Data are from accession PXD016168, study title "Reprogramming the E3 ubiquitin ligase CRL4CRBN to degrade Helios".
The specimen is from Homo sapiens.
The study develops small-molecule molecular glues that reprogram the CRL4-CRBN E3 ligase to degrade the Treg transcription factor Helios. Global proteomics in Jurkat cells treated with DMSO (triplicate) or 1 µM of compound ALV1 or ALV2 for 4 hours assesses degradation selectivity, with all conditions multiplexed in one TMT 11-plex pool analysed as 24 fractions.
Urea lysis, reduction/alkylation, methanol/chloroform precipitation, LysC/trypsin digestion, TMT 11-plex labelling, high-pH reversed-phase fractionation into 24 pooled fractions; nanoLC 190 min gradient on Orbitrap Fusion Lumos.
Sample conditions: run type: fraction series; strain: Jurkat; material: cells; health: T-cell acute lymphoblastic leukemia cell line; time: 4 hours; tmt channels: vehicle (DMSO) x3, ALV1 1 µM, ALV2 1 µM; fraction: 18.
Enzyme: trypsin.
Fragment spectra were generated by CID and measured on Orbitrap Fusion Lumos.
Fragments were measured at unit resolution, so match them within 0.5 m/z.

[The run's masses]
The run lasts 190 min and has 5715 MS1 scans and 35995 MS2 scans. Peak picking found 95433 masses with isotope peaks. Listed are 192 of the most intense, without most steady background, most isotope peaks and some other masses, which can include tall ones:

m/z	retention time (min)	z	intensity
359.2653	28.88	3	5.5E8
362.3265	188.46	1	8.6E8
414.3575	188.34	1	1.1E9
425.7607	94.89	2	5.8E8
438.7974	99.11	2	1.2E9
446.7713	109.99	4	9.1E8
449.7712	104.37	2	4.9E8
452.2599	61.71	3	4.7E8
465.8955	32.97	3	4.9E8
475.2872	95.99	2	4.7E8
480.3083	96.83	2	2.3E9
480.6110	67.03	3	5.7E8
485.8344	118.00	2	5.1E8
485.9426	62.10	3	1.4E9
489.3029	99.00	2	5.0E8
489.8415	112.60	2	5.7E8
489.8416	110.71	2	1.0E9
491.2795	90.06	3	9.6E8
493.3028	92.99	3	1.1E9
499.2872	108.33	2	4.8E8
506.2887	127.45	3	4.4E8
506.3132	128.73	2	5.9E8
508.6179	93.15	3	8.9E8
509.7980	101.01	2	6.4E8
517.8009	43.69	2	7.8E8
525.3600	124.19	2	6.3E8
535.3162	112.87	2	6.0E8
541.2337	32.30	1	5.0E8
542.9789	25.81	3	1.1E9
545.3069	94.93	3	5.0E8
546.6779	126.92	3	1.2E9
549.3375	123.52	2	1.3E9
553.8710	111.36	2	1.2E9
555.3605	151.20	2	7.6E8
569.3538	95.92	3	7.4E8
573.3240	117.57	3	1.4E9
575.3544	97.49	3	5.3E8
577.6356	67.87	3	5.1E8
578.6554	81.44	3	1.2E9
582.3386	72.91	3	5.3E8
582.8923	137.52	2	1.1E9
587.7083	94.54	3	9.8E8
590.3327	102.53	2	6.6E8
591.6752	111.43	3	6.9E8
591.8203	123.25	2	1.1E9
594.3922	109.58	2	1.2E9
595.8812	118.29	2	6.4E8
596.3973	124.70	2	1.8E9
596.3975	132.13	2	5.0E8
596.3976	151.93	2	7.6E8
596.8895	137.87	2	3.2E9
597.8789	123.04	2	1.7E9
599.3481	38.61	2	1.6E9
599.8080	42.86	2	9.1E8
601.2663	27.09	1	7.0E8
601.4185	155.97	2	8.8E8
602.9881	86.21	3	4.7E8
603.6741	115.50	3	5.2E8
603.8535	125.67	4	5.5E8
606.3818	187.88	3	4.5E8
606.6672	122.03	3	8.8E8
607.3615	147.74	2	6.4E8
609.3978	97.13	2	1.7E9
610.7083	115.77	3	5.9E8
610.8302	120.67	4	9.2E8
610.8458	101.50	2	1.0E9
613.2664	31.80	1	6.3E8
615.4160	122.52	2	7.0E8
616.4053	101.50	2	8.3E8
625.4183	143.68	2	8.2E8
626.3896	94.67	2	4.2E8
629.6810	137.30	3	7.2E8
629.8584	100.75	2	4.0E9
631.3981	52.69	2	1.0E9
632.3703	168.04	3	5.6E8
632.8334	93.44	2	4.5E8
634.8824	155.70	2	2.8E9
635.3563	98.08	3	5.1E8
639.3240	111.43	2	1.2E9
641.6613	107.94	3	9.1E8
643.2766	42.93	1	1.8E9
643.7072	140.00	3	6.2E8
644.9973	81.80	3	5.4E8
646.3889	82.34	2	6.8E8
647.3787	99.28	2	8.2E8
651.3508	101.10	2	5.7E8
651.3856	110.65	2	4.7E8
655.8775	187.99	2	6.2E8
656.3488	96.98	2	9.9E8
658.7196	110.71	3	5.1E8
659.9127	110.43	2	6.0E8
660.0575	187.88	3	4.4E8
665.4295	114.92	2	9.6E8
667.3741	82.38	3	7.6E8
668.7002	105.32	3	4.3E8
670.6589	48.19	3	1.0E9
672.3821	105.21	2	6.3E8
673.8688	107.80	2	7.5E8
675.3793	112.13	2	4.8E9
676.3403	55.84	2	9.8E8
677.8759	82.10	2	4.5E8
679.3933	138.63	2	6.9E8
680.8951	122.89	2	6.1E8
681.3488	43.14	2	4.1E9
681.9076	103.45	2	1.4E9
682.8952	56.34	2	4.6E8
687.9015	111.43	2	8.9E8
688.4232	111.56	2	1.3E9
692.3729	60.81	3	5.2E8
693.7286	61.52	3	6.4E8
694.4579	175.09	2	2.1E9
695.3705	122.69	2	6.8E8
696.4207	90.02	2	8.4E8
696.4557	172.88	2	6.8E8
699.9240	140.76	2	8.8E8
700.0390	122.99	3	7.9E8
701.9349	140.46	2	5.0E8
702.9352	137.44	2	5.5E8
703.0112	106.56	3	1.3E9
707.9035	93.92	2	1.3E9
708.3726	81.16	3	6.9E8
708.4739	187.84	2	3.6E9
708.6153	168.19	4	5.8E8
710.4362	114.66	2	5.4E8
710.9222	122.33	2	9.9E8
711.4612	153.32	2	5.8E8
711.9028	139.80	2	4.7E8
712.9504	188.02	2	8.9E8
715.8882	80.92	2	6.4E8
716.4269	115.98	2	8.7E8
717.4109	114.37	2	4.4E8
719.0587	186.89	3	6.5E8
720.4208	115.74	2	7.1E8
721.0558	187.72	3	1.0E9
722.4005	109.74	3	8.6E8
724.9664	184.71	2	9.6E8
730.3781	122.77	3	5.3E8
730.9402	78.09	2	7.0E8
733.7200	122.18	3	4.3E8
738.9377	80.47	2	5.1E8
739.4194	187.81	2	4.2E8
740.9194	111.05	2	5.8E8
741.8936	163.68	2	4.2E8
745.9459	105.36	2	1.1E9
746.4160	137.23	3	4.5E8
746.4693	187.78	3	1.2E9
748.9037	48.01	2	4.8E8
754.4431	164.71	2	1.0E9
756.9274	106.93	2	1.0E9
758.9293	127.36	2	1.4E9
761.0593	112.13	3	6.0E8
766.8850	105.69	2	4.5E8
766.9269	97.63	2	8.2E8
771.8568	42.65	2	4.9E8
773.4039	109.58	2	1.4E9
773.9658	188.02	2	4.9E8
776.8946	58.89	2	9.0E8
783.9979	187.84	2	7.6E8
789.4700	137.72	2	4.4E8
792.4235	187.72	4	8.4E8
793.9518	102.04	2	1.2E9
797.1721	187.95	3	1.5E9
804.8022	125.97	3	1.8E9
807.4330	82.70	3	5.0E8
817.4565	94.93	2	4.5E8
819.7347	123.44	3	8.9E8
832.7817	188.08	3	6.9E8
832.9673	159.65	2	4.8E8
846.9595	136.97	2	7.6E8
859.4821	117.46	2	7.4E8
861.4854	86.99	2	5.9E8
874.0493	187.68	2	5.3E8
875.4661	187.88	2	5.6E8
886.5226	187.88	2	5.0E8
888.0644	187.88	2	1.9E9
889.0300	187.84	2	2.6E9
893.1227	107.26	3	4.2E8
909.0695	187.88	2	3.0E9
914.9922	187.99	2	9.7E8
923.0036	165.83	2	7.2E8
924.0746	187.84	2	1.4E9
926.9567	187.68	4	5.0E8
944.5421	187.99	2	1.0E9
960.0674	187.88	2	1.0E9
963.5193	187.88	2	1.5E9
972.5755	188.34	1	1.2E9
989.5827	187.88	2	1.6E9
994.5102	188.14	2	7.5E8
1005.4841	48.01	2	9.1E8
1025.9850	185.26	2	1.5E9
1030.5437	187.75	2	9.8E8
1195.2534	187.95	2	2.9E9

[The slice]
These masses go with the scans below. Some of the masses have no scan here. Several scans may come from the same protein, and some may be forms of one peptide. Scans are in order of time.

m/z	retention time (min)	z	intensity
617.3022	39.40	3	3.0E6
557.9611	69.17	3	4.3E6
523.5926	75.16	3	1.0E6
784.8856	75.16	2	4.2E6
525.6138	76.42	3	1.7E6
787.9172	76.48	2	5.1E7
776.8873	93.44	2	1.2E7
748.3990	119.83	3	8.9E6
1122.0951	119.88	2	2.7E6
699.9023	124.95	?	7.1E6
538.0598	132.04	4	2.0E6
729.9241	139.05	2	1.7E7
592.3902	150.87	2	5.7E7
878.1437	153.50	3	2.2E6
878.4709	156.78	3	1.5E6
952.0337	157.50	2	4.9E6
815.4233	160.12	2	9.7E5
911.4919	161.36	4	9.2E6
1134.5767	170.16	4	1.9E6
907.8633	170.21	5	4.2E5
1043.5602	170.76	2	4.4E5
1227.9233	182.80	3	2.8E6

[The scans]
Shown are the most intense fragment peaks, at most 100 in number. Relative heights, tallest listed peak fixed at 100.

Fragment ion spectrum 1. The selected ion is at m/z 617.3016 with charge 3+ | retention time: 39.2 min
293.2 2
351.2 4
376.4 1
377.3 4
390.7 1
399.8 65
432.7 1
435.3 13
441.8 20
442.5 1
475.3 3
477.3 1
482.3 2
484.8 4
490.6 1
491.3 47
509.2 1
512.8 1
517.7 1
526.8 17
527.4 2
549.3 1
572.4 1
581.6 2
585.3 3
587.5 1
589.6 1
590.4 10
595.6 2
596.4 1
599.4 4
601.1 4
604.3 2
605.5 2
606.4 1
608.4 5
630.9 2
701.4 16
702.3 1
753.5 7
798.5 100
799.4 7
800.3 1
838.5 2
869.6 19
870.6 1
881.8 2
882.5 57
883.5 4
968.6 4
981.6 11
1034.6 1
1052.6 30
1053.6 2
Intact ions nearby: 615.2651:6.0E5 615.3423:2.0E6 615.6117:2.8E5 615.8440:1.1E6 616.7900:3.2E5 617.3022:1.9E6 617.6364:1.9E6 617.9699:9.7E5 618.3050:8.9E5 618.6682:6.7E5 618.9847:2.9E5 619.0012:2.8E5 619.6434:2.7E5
Labelled peaks: y5^2 (351.2), b5^2 (377.3), y6^2 (399.8), y7^2 (435.3), b6^2 (441.8), y8^2 (484.8), b7^2 (491.3), b8^2 (526.8), b4 (590.4), y5 (701.4), y5 13C (702.3), b5 (753.5), y6 (798.5), y6 13C (799.4), b13^2 (838.5), y7 (869.6), y7 13C (870.6), b6 (882.5), b6 13C (883.5), y8 (968.6), b7 (981.6), b8 (1052.6), b8 13C (1053.6)
First choice: (tmt)-SASDYEVAPPEYHR
Confidence in the match: 0.99
From: Mortality factor 4-like protein 1 (MORF4L1, Q9UBU8)

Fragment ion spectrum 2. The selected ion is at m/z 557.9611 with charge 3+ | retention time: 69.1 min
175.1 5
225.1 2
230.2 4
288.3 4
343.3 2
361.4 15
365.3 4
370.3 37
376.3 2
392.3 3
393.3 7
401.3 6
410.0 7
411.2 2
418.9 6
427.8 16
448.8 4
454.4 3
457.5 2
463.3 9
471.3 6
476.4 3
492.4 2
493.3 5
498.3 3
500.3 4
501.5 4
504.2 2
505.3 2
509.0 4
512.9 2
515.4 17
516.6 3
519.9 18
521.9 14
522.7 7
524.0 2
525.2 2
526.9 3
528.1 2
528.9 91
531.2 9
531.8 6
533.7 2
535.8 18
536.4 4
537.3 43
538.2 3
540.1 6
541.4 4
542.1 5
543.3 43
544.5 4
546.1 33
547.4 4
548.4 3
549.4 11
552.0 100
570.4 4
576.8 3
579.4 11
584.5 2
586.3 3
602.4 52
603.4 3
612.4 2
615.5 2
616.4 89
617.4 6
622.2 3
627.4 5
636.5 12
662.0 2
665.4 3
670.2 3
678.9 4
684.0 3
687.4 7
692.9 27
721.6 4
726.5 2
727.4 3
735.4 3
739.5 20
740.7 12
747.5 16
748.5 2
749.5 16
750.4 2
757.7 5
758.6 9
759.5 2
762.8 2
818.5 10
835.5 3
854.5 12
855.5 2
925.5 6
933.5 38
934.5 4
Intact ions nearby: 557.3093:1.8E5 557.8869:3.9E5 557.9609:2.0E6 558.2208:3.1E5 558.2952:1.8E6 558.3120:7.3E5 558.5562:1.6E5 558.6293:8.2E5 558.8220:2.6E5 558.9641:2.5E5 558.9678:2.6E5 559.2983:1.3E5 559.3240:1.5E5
Labelled peaks: y1 (175.1), y2 (288.3), b1 (343.3), y6-H2O^2 (361.4), y6^2 (370.3), y3 (401.3), y7^2 (427.8), y8^2 (463.3), y4 (515.4), y4 13C (516.6), y9-H2O^2 (519.9), y9^2 (528.9), b8^2 (535.8), parent-H2O^3 (552.0), b9^2 (579.4), y5 (602.4), y5 13C (603.4), b4 (616.4), b4 13C (617.4), b10^2 (636.5), y12^2 (665.4), b11^2 (692.9), y6 (739.5), y6 13C (740.7), b5 (747.5), b5 13C (748.5), b12^2 (749.5), b6 (818.5), y7 (854.5), y7 13C (855.5), y8 (925.5), b7 (933.5), b7 13C (934.5)
First choice: (tmt)-LSADMADHSNLIR
Confidence in the match: 0.99
From: BBSome complex member BBS2 (BBS2, Q9BXC9)

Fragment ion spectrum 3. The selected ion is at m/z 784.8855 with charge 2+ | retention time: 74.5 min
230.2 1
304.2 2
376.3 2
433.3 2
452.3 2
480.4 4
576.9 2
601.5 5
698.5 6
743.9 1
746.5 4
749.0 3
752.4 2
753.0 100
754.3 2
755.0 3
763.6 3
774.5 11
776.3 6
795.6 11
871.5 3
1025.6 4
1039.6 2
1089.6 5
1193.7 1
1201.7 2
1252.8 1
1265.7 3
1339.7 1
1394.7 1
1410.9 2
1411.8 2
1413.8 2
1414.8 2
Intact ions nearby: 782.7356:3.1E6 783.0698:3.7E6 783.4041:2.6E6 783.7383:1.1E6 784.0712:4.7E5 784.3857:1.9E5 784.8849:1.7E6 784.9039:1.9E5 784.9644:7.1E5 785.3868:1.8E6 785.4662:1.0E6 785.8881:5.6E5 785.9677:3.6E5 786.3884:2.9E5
Labelled peaks: y2 (304.2), y3 (433.3), a2 (452.3), b2 (480.4), y5 (601.5), y6 (698.5), b5 (871.5), b7 (1039.6), y9 (1089.6), b9 (1265.7), b10 (1394.7)
First choice: (tmt)-SYPM(ox)FPAPEER
Confidence in the match: 0.99
From: Cleavage and polyadenylation specificity factor subunit 2 (CPSF2, Q9P2I0)

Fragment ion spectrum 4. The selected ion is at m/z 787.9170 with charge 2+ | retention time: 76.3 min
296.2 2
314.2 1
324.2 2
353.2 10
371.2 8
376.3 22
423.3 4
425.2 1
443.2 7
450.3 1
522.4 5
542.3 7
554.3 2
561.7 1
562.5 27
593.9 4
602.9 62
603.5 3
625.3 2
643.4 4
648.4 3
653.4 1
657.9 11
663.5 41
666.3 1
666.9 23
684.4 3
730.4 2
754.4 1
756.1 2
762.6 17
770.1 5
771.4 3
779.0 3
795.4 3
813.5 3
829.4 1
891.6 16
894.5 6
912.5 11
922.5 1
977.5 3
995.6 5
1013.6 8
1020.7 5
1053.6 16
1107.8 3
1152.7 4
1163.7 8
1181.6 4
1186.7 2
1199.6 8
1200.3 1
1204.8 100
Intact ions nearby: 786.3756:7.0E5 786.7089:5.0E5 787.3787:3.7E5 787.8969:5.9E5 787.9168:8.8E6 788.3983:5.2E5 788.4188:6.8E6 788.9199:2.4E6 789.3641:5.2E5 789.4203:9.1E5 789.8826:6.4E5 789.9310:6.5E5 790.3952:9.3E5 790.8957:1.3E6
Labelled peaks: b3-H2O (353.2), b3 (371.2), y1 (376.3), b4-H2O (450.3), y2 (562.5), y8^2 (602.9), y9-H2O^2 (657.9), y3 (663.5), y9^2 (666.9), b6 (684.4), y4 (762.6), parent-H2O^2 (779.0), b7-H2O (795.4), b7 (813.5), y5 (891.6), b8-H2O (894.5), b8 (912.5), b9-H2O (995.6), b9 (1013.6), y6 (1020.7), y7 (1107.8), b10-H2O (1181.6), y8-H2O (1186.7), b10 (1199.6), y8 (1204.8)
First choice: ELQPSEEVTWK(tmt)
Confidence in the match: 0.99
From: NADH dehydrogenase [ubiquinone] 1 beta subcomplex subunit 1 (NDUFB1, O75438)

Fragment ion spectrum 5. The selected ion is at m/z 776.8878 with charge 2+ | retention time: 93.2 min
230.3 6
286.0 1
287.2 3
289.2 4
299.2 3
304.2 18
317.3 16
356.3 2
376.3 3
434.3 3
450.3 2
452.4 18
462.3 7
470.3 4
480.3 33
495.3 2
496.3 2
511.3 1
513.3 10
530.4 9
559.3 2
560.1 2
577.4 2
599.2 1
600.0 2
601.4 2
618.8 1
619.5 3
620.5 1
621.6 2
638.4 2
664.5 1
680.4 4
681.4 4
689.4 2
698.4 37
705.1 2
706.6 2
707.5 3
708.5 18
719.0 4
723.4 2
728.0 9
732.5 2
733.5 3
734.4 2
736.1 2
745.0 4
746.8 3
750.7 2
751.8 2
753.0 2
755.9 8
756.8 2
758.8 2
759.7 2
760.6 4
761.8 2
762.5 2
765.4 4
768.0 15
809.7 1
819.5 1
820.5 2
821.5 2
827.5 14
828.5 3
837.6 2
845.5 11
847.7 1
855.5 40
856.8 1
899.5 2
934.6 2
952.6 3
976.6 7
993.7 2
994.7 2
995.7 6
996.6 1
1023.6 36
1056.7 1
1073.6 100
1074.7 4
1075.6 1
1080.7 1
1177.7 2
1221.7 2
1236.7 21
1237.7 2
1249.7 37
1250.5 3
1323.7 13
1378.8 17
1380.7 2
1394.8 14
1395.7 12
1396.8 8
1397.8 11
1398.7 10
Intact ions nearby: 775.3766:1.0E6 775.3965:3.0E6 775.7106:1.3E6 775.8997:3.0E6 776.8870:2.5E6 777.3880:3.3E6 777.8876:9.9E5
Compared with scan 3, this peptide measures about 16.00 Da lighter. Shared peaks include that scan's b2, y2 and y6. Moved by the same mass: that scan's b5 to 855.5, b7 to 1023.6, b9 to 1249.7, b10 to 1378.8, y9 to 1073.6.
Labelled peaks: y2-NH3 (287.2), a1 (289.2), y2 (304.2), b1 (317.3), a2 (452.4), b2-H2O (462.3), b2 (480.3), y4-NH3 (513.3), y4 (530.4), y6 (698.4), b4 (708.5), parent-H2O^2 (768.0), a5 or y7-H2O (827.5), y7 (845.5), b5 (855.5), b6-H2O (934.6), b6 (952.6), y8 (976.6), a7 (995.7), b7 (1023.6), y9 (1073.6), y9 13C (1074.7), a9 (1221.7), y10 (1236.7), y10 13C (1237.7), b9 (1249.7), b10 (1378.8)
First choice: (tmt)-SYPMFPAPEER
Confidence in the match: 0.99
From: Cleavage and polyadenylation specificity factor subunit 2 (CPSF2, Q9P2I0)

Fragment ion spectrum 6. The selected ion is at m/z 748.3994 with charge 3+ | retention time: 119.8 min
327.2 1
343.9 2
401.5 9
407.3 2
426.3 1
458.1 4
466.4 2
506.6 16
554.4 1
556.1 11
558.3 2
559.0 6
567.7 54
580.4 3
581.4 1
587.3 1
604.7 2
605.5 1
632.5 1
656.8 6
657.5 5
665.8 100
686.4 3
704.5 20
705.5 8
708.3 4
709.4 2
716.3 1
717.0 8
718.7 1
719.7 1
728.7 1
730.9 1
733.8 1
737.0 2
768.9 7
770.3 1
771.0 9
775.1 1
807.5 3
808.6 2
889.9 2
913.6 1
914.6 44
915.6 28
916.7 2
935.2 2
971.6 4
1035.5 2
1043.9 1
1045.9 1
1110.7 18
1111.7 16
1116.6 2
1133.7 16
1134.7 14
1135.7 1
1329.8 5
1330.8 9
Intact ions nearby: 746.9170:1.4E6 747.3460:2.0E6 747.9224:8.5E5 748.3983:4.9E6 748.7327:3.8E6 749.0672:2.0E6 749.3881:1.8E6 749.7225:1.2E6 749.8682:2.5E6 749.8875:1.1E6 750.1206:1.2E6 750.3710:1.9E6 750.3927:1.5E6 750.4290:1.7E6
Labelled peaks: b6^2 (401.5), b8^2 (506.6), b9^2 (556.1), y9-H2O^2 (558.3), y9^2 (567.7), y4 (580.4), y4 13C (581.4), y11^2 (665.8), b5-H2O (686.4), b5 (704.5), b5 13C (705.5), y5 (708.3), y6 (807.5), y6 13C (808.6), b7 (914.6), b7 13C (915.6), b9 (1110.7), b9 13C (1111.7), y9 (1133.7), y11 (1329.8)
First choice: (tmt)-C(cam)GASVPIPVPTQVQNYQR
Confidence in the match: 0.99
From: Serine/threonine-protein kinase ULK1 (ULK1, O75385)

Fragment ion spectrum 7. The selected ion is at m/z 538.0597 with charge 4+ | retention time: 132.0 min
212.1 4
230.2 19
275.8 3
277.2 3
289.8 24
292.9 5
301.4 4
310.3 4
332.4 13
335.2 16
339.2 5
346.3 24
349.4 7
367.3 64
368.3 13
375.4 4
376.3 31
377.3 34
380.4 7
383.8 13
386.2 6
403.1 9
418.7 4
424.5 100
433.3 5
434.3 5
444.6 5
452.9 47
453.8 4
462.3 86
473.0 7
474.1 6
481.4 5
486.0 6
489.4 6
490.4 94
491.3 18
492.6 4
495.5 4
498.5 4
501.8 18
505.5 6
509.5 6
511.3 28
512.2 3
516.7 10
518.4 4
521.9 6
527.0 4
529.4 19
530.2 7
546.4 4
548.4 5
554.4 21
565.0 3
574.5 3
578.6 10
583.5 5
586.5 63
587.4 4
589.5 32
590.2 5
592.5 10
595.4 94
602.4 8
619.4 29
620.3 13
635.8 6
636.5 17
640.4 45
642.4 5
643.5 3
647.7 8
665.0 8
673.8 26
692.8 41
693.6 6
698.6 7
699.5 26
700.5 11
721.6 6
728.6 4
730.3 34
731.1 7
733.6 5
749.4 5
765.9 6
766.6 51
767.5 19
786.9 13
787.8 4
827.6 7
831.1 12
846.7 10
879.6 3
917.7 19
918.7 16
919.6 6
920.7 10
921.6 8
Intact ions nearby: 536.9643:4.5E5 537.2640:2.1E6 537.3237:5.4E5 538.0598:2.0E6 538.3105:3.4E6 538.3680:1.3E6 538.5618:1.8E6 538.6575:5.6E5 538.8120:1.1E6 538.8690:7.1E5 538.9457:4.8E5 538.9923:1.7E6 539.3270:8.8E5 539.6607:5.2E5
Labelled peaks: b3^2 (289.8), a1 (339.2), b4^2 (346.3), b1 (367.3), b1 13C (368.3), y1 (376.3), y4^2 (383.8), b5^2 (403.1), b9^3 (424.5), b10^3 (462.3), y2 (490.4), y2 13C (491.3), b11^3 (511.3), b12^3 (554.4), b8^2 (578.6), y13^3 (595.4), y3-NH3 (602.4), y3 (619.4), y3 13C (620.3), y9^2 (673.8), b10^2 (692.8), y10^2 (730.3), y4-NH3 (749.4), y4 (766.6), y4 13C (767.5), y5 (879.6)
First choice: (tmt)-HPNIITLHDIFENK(tmt)
Confidence in the match: 0.99
From: Death-associated protein kinase 3 (DAPK3, O43293)

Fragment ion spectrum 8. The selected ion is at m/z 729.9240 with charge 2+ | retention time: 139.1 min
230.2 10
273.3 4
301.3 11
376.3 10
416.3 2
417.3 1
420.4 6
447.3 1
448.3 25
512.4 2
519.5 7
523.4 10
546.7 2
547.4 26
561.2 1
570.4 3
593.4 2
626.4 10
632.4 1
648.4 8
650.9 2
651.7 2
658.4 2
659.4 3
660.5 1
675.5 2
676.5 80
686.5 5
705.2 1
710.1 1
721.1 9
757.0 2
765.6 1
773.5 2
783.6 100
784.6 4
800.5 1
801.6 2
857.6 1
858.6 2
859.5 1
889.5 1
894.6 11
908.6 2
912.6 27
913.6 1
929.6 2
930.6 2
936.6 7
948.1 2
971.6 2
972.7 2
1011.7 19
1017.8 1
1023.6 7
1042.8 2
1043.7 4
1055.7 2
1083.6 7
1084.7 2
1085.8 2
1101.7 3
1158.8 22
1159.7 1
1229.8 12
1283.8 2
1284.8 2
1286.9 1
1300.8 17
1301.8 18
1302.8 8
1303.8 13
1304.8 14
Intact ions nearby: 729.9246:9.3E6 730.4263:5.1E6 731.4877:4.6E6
Labelled peaks: a1 (273.3), b1 (301.3), y1 (376.3), a2 (420.4), b2 (448.3), a3 (519.5), y2 (523.4), b3 (547.4), a4 (648.4), b4-NH3 (659.4), b4-NH3 13C (660.5), b4 (676.5), y3 (686.5), parent-H2O^2 (721.1), b5 (773.5), y4 (783.6), y4 13C (784.6), y5-H2O (894.6), a6 (908.6), y5 (912.6), y5 13C (913.6), b6 (936.6), y6 (1011.7), a7 (1055.7), b7 (1083.6), b7 13C (1084.7), y7 (1158.8), y7 13C (1159.7)
First choice: (tmt)-AFVEPYFK(tmt)
Confidence in the match: 0.99
From: DNA endonuclease RBBP8 (RBBP8, Q99708)

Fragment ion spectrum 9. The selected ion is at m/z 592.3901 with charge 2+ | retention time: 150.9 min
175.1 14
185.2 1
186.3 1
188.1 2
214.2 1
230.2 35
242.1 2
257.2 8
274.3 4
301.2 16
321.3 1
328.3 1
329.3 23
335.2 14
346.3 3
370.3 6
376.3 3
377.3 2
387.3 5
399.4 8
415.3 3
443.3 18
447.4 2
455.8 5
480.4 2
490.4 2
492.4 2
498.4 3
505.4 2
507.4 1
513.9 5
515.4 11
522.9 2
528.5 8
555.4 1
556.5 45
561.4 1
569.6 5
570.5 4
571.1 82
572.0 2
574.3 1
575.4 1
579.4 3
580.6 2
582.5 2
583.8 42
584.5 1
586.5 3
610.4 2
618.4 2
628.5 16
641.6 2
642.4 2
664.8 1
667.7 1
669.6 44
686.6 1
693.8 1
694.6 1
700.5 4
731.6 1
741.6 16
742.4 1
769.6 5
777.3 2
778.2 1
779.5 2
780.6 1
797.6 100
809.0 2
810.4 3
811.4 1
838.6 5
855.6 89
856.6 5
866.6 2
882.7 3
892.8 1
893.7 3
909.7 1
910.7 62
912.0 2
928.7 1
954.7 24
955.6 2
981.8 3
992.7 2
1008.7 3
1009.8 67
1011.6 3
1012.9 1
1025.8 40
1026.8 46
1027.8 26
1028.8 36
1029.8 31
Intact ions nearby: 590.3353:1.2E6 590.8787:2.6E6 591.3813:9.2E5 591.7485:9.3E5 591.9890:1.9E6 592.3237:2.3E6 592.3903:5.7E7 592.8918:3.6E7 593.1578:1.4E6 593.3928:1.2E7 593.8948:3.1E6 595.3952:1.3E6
Labelled peaks: y1 (175.1), y2-NH3 (257.2), y2 (274.3), a1 (301.2), b1 (329.3), y3-NH3 (370.3), y3 (387.3), a2 (415.3), b2 (443.3), y4-NH3 (498.4), y4 (515.4), a3 (528.5), b3 (556.5), parent-H2O^2 (583.8), y5 (628.5), a4 (641.6), b4 (669.6), y6 (741.6), y6 13C (742.4), a5 (769.6), b5 (797.6), y7-NH3 (838.6), y7 (855.6), y7 13C (856.6), a6 (882.7), b6-NH3 (893.7), b6 (910.7), a7 (981.8), b7-NH3 (992.7), b7 (1009.8)
First choice: (tmt)-VNLLQIVR
Confidence in the match: 0.99
From: NADH dehydrogenase [ubiquinone] 1 beta subcomplex subunit 1 (NDUFB1, O75438)

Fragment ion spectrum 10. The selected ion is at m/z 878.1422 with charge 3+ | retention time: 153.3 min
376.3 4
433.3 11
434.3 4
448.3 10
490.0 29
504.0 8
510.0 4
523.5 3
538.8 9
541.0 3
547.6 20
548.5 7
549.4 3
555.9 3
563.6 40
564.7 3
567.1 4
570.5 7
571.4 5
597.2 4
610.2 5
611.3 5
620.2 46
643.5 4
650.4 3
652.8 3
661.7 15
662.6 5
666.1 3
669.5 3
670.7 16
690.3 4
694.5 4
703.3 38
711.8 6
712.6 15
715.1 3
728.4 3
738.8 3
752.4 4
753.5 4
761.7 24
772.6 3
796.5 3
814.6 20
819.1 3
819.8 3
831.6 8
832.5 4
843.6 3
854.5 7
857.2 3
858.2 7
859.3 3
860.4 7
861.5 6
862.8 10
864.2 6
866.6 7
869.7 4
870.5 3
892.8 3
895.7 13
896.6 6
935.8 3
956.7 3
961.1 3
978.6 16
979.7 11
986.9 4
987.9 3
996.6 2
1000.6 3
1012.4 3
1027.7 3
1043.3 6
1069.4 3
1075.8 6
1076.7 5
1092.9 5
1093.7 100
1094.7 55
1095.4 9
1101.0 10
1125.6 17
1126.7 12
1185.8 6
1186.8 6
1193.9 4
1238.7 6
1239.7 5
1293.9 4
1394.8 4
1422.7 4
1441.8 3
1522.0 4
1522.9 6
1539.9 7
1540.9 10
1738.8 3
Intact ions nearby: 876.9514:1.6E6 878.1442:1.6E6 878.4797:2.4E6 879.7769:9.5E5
Labelled peaks: y1 (376.3), y2 (433.3), y2 13C (434.3), y6^2 (448.3), b7^2 or y7-H2O^2 (490.0), y8^2 (547.6), b8^2 (563.6), b9^2 (620.2), y4-H2O (643.5), y4 or b10-H2O^2 (661.7), b10^2 (670.7), b5 (703.3), b12-H2O^2 (761.7), b6-NH3 (814.6), b6 (831.6), b6 13C (832.5), y6 (895.7), y6 13C (896.6), b7 (978.6), b7 13C (979.7), b16^2 (986.9), y7 (996.6), b17^2 (1043.3), y8-H2O (1075.8), y8-H2O 13C (1076.7), y8 (1093.7), b18^2 (1101.0), b8 (1125.6), b8 13C (1126.7), b9 (1238.7), b9 13C (1239.7), y10 (1293.9), y11 (1394.8), b12 (1539.9)
First choice: (tmt)-NTNGSQFFITTVPTPHLDGK(tmt)
Confidence in the match: 0.99
From: Peptidyl-prolyl cis-trans isomerase D (PPID, Q08752)

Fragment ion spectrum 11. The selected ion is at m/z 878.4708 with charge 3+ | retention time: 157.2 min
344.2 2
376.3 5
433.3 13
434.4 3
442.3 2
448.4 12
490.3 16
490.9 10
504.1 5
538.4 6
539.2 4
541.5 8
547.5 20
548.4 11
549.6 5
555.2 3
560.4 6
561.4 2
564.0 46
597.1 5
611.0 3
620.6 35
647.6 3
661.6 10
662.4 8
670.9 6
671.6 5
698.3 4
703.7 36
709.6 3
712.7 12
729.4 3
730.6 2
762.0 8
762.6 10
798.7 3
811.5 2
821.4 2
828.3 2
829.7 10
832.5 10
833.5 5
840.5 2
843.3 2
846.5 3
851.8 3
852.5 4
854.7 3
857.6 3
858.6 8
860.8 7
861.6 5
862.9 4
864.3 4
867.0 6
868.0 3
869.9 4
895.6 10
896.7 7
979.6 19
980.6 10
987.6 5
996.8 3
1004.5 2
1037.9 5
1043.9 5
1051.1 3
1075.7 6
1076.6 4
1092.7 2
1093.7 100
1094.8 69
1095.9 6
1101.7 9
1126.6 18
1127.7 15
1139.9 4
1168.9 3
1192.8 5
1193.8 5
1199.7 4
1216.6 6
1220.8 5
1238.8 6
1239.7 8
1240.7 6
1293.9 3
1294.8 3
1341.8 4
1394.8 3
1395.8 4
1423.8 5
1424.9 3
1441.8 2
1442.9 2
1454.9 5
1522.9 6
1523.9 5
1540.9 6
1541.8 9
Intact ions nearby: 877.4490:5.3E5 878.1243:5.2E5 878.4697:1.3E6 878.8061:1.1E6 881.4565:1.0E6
Against scan 10, the neutral mass is about 0.99 Da heavier. Shared peaks include that scan's y2, y6, y6^2, y7, y8, y8^2, y10 and y11.
Labelled peaks: b1 (344.2), y1 (376.3), y2 (433.3), y2 13C (434.4), y6^2 (448.4), b7^2 (490.3), y8^2 (547.5), y3 (548.4), y3 13C (549.6), b3 (560.4), b3 13C (561.4), b8^2 (564.0), b9^2 (620.6), y10^2 (647.6), y4 (661.6), b10^2 (670.9), b11-H2O^2 (712.7), b12-H2O^2 (762.0), y5 (798.7), b6 (832.5), b6 13C (833.5), y6 (895.6), b7 (979.6), b7 13C (980.6), y7 (996.8), y8-H2O (1075.7), y8-H2O 13C (1076.6), y8 (1093.7), y8 13C (1094.8), b8 (1126.6), b8 13C (1127.7), y9 (1192.8), b9 (1239.7), b9 13C (1240.7), y10 (1293.9), y11 (1394.8), b11-H2O (1423.8), b11-H2O 13C (1424.9), b11 (1441.8), b11 13C (1442.9), b12-H2O (1522.9), b12 (1540.9)
First choice: (tmt)-NTN(deam)GSQFFITTVPTPHLDGK(tmt)
Confidence in the match: 0.90
Other candidates: (tmt)-NTNGSQ(deam)FFITTVPTPHLDGK(tmt) (0.05)
The site of the modification is ambiguous.
From: Peptidyl-prolyl cis-trans isomerase D (PPID, Q08752)

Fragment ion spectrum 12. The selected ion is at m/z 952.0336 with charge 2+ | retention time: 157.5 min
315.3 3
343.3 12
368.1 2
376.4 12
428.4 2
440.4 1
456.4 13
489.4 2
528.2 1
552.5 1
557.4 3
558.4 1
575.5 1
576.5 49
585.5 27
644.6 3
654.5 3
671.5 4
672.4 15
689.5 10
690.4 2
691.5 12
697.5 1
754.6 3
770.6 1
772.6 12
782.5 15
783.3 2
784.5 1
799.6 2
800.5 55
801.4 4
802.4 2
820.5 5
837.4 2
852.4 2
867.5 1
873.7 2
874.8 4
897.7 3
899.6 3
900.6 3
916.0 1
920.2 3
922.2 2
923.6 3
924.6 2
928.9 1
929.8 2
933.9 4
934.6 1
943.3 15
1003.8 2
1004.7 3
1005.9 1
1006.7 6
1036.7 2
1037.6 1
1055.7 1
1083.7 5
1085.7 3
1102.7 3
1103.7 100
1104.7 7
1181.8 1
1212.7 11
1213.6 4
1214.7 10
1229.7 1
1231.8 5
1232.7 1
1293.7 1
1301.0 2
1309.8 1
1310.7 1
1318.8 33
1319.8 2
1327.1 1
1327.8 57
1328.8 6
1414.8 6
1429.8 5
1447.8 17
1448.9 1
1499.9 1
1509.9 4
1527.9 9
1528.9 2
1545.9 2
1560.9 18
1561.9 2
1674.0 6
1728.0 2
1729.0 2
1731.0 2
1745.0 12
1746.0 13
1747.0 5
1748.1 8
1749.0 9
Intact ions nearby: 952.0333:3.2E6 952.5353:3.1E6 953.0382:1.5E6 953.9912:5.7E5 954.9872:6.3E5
Labelled peaks: a1 (315.3), b1 (343.3), y1 (376.4), a2 (428.4), b2 (456.4), y2 (489.4), a3 (557.4), y3 (576.5), b3 (585.5), a4 (644.6), b4-H2O (654.5), b4 (672.4), y4 (691.5), a5 (772.6), b5-H2O (782.5), b5-H2O 13C (783.3), b5 (800.5), b5 13C (801.4), y5 (820.5), b6 (897.7), parent-H2O^2 (943.3), y6 (1006.7), b7 (1083.7), y7-H2O (1085.7), y7 (1103.7), y7 13C (1104.7), b8 (1212.7), y8-NH3 (1214.7), y8 (1231.8), y8 13C (1232.7), y9 (1318.8), y9 13C (1319.8), b9 (1327.8), b9 13C (1328.8), b10 (1414.8), y10-H2O (1429.8), y10 (1447.8), y10 13C (1448.9), b11-H2O (1509.9), b11 (1527.9), b11 13C (1528.9), y11 (1560.9), y11 13C (1561.9)
First choice: (tmt)-LIESQPWEDSLK(tmt)
Confidence in the match: 0.99
From: Spatacsin (SPG11, Q96JI7)

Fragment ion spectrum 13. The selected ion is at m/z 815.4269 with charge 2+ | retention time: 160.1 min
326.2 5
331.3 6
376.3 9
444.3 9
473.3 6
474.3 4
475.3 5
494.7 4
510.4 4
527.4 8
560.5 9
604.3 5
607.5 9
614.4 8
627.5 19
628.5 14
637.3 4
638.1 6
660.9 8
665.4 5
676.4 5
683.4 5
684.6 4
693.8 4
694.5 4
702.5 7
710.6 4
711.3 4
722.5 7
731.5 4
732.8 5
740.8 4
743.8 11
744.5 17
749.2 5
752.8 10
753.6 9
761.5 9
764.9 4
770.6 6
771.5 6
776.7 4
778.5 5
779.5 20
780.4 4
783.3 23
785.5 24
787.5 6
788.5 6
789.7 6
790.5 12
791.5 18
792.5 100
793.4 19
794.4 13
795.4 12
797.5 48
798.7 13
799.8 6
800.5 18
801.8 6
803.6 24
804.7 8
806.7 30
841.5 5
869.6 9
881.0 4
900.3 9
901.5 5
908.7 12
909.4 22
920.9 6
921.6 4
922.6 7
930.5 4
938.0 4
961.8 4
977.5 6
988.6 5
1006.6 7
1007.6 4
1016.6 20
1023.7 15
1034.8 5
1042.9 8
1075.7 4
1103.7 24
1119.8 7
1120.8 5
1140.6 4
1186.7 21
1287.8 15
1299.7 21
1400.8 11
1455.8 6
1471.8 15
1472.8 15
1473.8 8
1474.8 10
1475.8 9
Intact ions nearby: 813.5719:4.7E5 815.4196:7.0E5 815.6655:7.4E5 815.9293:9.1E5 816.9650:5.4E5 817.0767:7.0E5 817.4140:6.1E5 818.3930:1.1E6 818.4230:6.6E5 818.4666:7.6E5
Labelled peaks: b1 (331.3), b2 (444.3), y5-NH3 (510.4), y5 (527.4), b3 (607.5), y6 (614.4), a4 (694.5), b4 (722.5), y7-NH3 (744.5), y7 (761.5), parent-H2O^2 (806.7), b5 (869.6), y8 (908.7), y9-NH3 (1006.6), y9-NH3 13C (1007.6), b6 (1016.6), y9 (1023.7), a7 (1075.7), b7 (1103.7), y10 (1186.7), b9 (1287.8), y11 (1299.7), b11 (1455.8)
First choice: (tmt)-TLYS(fo)FFSPSPAR
Confidence in the match: 0.75
Other candidates: (tmt)-TLYSFFS(fo)PSPAR (0.15)
The site of the modification is ambiguous.
From: Uracil-DNA glycosylase (UNG, P13051)

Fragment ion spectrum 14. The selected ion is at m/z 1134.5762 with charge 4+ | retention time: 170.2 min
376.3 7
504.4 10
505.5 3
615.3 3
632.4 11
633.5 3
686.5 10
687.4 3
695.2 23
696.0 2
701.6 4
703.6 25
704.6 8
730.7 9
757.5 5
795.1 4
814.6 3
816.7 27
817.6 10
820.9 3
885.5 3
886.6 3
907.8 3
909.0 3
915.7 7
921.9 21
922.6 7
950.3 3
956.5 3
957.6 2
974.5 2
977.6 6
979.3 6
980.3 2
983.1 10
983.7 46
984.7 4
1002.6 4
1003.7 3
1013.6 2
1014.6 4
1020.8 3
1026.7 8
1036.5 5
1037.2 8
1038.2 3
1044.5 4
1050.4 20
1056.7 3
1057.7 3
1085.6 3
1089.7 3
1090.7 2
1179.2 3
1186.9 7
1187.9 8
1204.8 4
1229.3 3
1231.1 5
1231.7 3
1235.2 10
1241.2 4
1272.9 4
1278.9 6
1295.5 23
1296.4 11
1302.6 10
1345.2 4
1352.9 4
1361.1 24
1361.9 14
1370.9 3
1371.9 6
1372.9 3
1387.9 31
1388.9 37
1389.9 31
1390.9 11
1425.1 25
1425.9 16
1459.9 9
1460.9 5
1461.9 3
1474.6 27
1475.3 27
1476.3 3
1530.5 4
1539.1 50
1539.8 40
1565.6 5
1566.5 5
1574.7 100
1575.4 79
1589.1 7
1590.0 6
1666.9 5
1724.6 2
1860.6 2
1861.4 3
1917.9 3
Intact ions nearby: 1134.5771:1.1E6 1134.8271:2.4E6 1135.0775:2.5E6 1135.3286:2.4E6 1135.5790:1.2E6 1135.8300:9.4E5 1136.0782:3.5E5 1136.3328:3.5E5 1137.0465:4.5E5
Labelled peaks: y1 (376.3), y2 (504.4), y2 13C (505.5), y3 (632.4), y3 13C (633.5), y4-NH3 or b11^2 (686.5), y11^2 (695.2), b5 (701.6), y4 (703.6), y4 13C (704.6), y12^2 (730.7), b6 (814.6), y5 (816.7), y5 13C (817.6), y6 (915.7), b13^2 (921.9), b14^2 (979.3), y7 (1002.6), b8 (1056.7), b8 13C (1057.7), y8 (1089.7), y8 13C (1090.7), y9 (1204.8), b20^2 (1295.5), b21^2 (1361.1), y11-H2O (1370.9), y11 (1388.9), y11 13C (1389.9), b22^2 (1425.1), y12 (1459.9), y12 13C (1460.9), b23^2 (1474.6), b24^2 (1539.1), b25^2 (1574.7), y13 (1589.1), y13 13C (1590.0), b31^2 (1860.6)
First choice: (tmt)-VDTGVILEEGELK(tmt)DDGEDSEMQVEAPSDSSVIAQQK(tmt)
Confidence in the match: 0.99
From: Cleavage and polyadenylation specificity factor subunit 2 (CPSF2, Q9P2I0)

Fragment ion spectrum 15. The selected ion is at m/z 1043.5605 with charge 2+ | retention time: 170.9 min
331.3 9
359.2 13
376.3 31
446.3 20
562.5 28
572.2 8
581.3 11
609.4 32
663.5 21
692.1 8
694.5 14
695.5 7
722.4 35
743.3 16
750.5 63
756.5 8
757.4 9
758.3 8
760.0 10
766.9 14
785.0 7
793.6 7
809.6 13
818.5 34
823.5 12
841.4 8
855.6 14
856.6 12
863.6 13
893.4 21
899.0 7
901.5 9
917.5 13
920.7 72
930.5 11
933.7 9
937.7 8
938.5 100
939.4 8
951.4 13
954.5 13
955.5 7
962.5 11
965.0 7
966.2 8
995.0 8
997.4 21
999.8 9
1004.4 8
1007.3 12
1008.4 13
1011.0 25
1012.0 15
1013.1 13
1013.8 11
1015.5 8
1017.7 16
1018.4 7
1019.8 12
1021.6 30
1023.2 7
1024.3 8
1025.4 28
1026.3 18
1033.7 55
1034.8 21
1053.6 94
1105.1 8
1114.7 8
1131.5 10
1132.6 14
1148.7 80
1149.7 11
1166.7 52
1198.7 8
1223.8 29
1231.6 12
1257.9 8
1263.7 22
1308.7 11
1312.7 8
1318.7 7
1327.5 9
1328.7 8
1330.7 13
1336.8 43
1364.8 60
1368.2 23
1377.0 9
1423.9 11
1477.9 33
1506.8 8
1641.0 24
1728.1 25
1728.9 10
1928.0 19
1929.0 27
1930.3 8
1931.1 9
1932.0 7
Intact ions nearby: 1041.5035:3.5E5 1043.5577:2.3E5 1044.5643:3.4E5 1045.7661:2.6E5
Labelled peaks: a1 (331.3), b1 (359.2), y1 (376.3), b2 (446.3), y2 (562.5), a3 (581.3), b3 (609.4), y3 (663.5), a4 (694.5), b4 (722.4), y4 (750.5), b5 (823.5), y5 (863.6), y6 (920.7), b6 (938.5), b6 13C (939.4), y7 (1033.7), b7 (1053.6), y8 (1148.7), y8 13C (1149.7), b8 (1166.7), b9 (1223.8), y9 (1263.7), b10-H2O (1318.7), b10 (1336.8), y10 (1364.8), b11 (1423.9), y11 (1477.9), b12-H2O (1506.8), y12 (1641.0), y13 (1728.1), y13 13C (1728.9)
First choice: (tmt)-ESYITDDIGISTWK(tmt)
Confidence in the match: 0.99
From: All trans-polyprenyl-diphosphate synthase PDSS2 (PDSS2, Q86YH6)

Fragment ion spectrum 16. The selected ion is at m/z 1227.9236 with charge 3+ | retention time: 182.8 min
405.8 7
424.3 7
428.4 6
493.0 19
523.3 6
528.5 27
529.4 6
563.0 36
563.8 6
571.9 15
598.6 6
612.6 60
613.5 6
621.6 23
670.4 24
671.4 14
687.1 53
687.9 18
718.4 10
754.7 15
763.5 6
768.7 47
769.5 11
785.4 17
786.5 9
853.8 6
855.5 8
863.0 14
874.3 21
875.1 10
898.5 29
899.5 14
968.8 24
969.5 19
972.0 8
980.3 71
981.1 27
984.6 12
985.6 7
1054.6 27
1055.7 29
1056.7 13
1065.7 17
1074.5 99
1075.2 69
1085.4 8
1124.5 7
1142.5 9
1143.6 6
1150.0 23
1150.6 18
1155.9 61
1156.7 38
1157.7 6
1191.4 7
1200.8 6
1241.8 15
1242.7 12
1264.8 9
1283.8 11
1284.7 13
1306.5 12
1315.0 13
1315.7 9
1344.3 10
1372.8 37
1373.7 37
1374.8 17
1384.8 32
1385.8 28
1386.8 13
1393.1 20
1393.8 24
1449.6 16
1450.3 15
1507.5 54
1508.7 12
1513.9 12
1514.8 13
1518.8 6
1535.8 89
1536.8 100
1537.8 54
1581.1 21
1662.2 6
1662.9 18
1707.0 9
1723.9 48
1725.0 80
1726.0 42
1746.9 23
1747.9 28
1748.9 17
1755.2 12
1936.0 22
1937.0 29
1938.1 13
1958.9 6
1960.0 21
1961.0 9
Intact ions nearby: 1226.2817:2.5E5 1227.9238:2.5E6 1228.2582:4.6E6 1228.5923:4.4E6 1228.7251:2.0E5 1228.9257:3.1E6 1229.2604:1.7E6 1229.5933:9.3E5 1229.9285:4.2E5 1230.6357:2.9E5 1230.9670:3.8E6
Labelled peaks: b5^2 (428.4), b6^2 (493.0), y4 (523.3), b7^2 (528.5), b8^2 (571.9), b9^2 (621.6), y5 (670.4), y5 13C (671.4), b10^2 (687.1), b4 (718.4), b11^2 (768.7), y6 (785.4), y6 13C (786.5), b5 (855.5), b13^2 (874.3), y7 (898.5), y7 13C (899.5), y17^2 (968.8), b15^2 (980.3), b6 (984.6), b6 13C (985.6), y9 (1054.6), b7 (1055.7), b7 13C (1056.7), y19^2 (1074.5), b17^2 (1085.4), b8-H2O (1124.5), b8 (1142.5), b8 13C (1143.6), b18^2 (1150.0), y20^2 (1155.9), b9 (1241.8), b9 13C (1242.7), y11 (1283.8), b21^2 (1315.0), b10 (1372.8), b10 13C (1373.7), y12 (1384.8), y12 13C (1385.8), b23^2 (1393.1), b24^2 (1449.6), y13 (1513.9), y13 13C (1514.8), b11-NH3 (1518.8), b11 (1535.8), b11 13C (1536.8), b27^2 (1662.2), y15-NH3 (1707.0), y15 (1723.9), b13 (1746.9), b13 13C (1747.9), y17 (1936.0), y17 13C (1937.0), b15 (1958.9)
First choice: (tmt)-TLC(cam)NHEASVMYPNPDPLETQTGVLDFYGQR
Confidence in the match: 0.99
From: Trafficking protein particle complex subunit 11 (TRAPPC11, Q7Z392)

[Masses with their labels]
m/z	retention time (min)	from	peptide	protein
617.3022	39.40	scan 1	(tmt)-SASDYEVAPPEYHR	MORF4L1
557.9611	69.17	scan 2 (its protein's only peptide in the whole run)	(tmt)-LSADMADHSNLIR	BBS2 (rests on one peptide)
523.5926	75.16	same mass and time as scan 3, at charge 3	(tmt)-SYPM(ox)FPAPEER	CPSF2
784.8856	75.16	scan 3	(tmt)-SYPM(ox)FPAPEER	CPSF2
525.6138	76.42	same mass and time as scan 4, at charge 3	ELQPSEEVTWK(tmt)	NDUFB1
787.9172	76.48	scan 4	ELQPSEEVTWK(tmt)	NDUFB1
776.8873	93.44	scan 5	(tmt)-SYPMFPAPEER	CPSF2
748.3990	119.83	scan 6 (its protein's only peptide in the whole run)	(tmt)-C(cam)GASVPIPVPTQVQNYQR	ULK1 (rests on one peptide)
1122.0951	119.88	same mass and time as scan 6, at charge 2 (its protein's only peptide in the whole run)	(tmt)-C(cam)GASVPIPVPTQVQNYQR	ULK1 (rests on one peptide)
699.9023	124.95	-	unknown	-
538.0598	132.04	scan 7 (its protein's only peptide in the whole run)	(tmt)-HPNIITLHDIFENK(tmt)	DAPK3 (rests on one peptide)
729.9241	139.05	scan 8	(tmt)-AFVEPYFK(tmt)	RBBP8
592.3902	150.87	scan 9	(tmt)-VNLLQIVR	NDUFB1
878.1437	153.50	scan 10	(tmt)-NTNGSQFFITTVPTPHLDGK(tmt)	PPID
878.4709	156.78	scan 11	(tmt)-NTN(deam)GSQFFITTVPTPHLDGK(tmt) (site uncertain)	PPID
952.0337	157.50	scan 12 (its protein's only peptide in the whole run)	(tmt)-LIESQPWEDSLK(tmt)	SPG11 (rests on one peptide)
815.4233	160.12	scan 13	(tmt)-TLYS(fo)FFSPSPAR (site uncertain)	UNG
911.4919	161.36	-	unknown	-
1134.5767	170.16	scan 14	(tmt)-VDTGVILEEGELK(tmt)DDGEDSEMQVEAPSDSSVIAQQK(tmt)	CPSF2
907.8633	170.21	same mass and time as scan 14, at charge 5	(tmt)-VDTGVILEEGELK(tmt)DDGEDSEMQVEAPSDSSVIAQQK(tmt)	CPSF2
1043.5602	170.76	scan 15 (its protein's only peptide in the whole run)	(tmt)-ESYITDDIGISTWK(tmt)	PDSS2 (rests on one peptide)
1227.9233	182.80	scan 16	(tmt)-TLC(cam)NHEASVMYPNPDPLETQTGVLDFYGQR	TRAPPC11

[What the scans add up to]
- Scans 3, 5 and 14: 2 peptides of Cleavage and polyadenylation specificity factor subunit 2 (CPSF2, Q9P2I0). These scans cover residues 460-470 and 642-677 of its 782 residues.
- Scans 4 and 9: 2 peptides of NADH dehydrogenase [ubiquinone] 1 beta subcomplex subunit 1 (NDUFB1, O75438). These scans cover residues 2-9 and 48-58 of its 58 residues.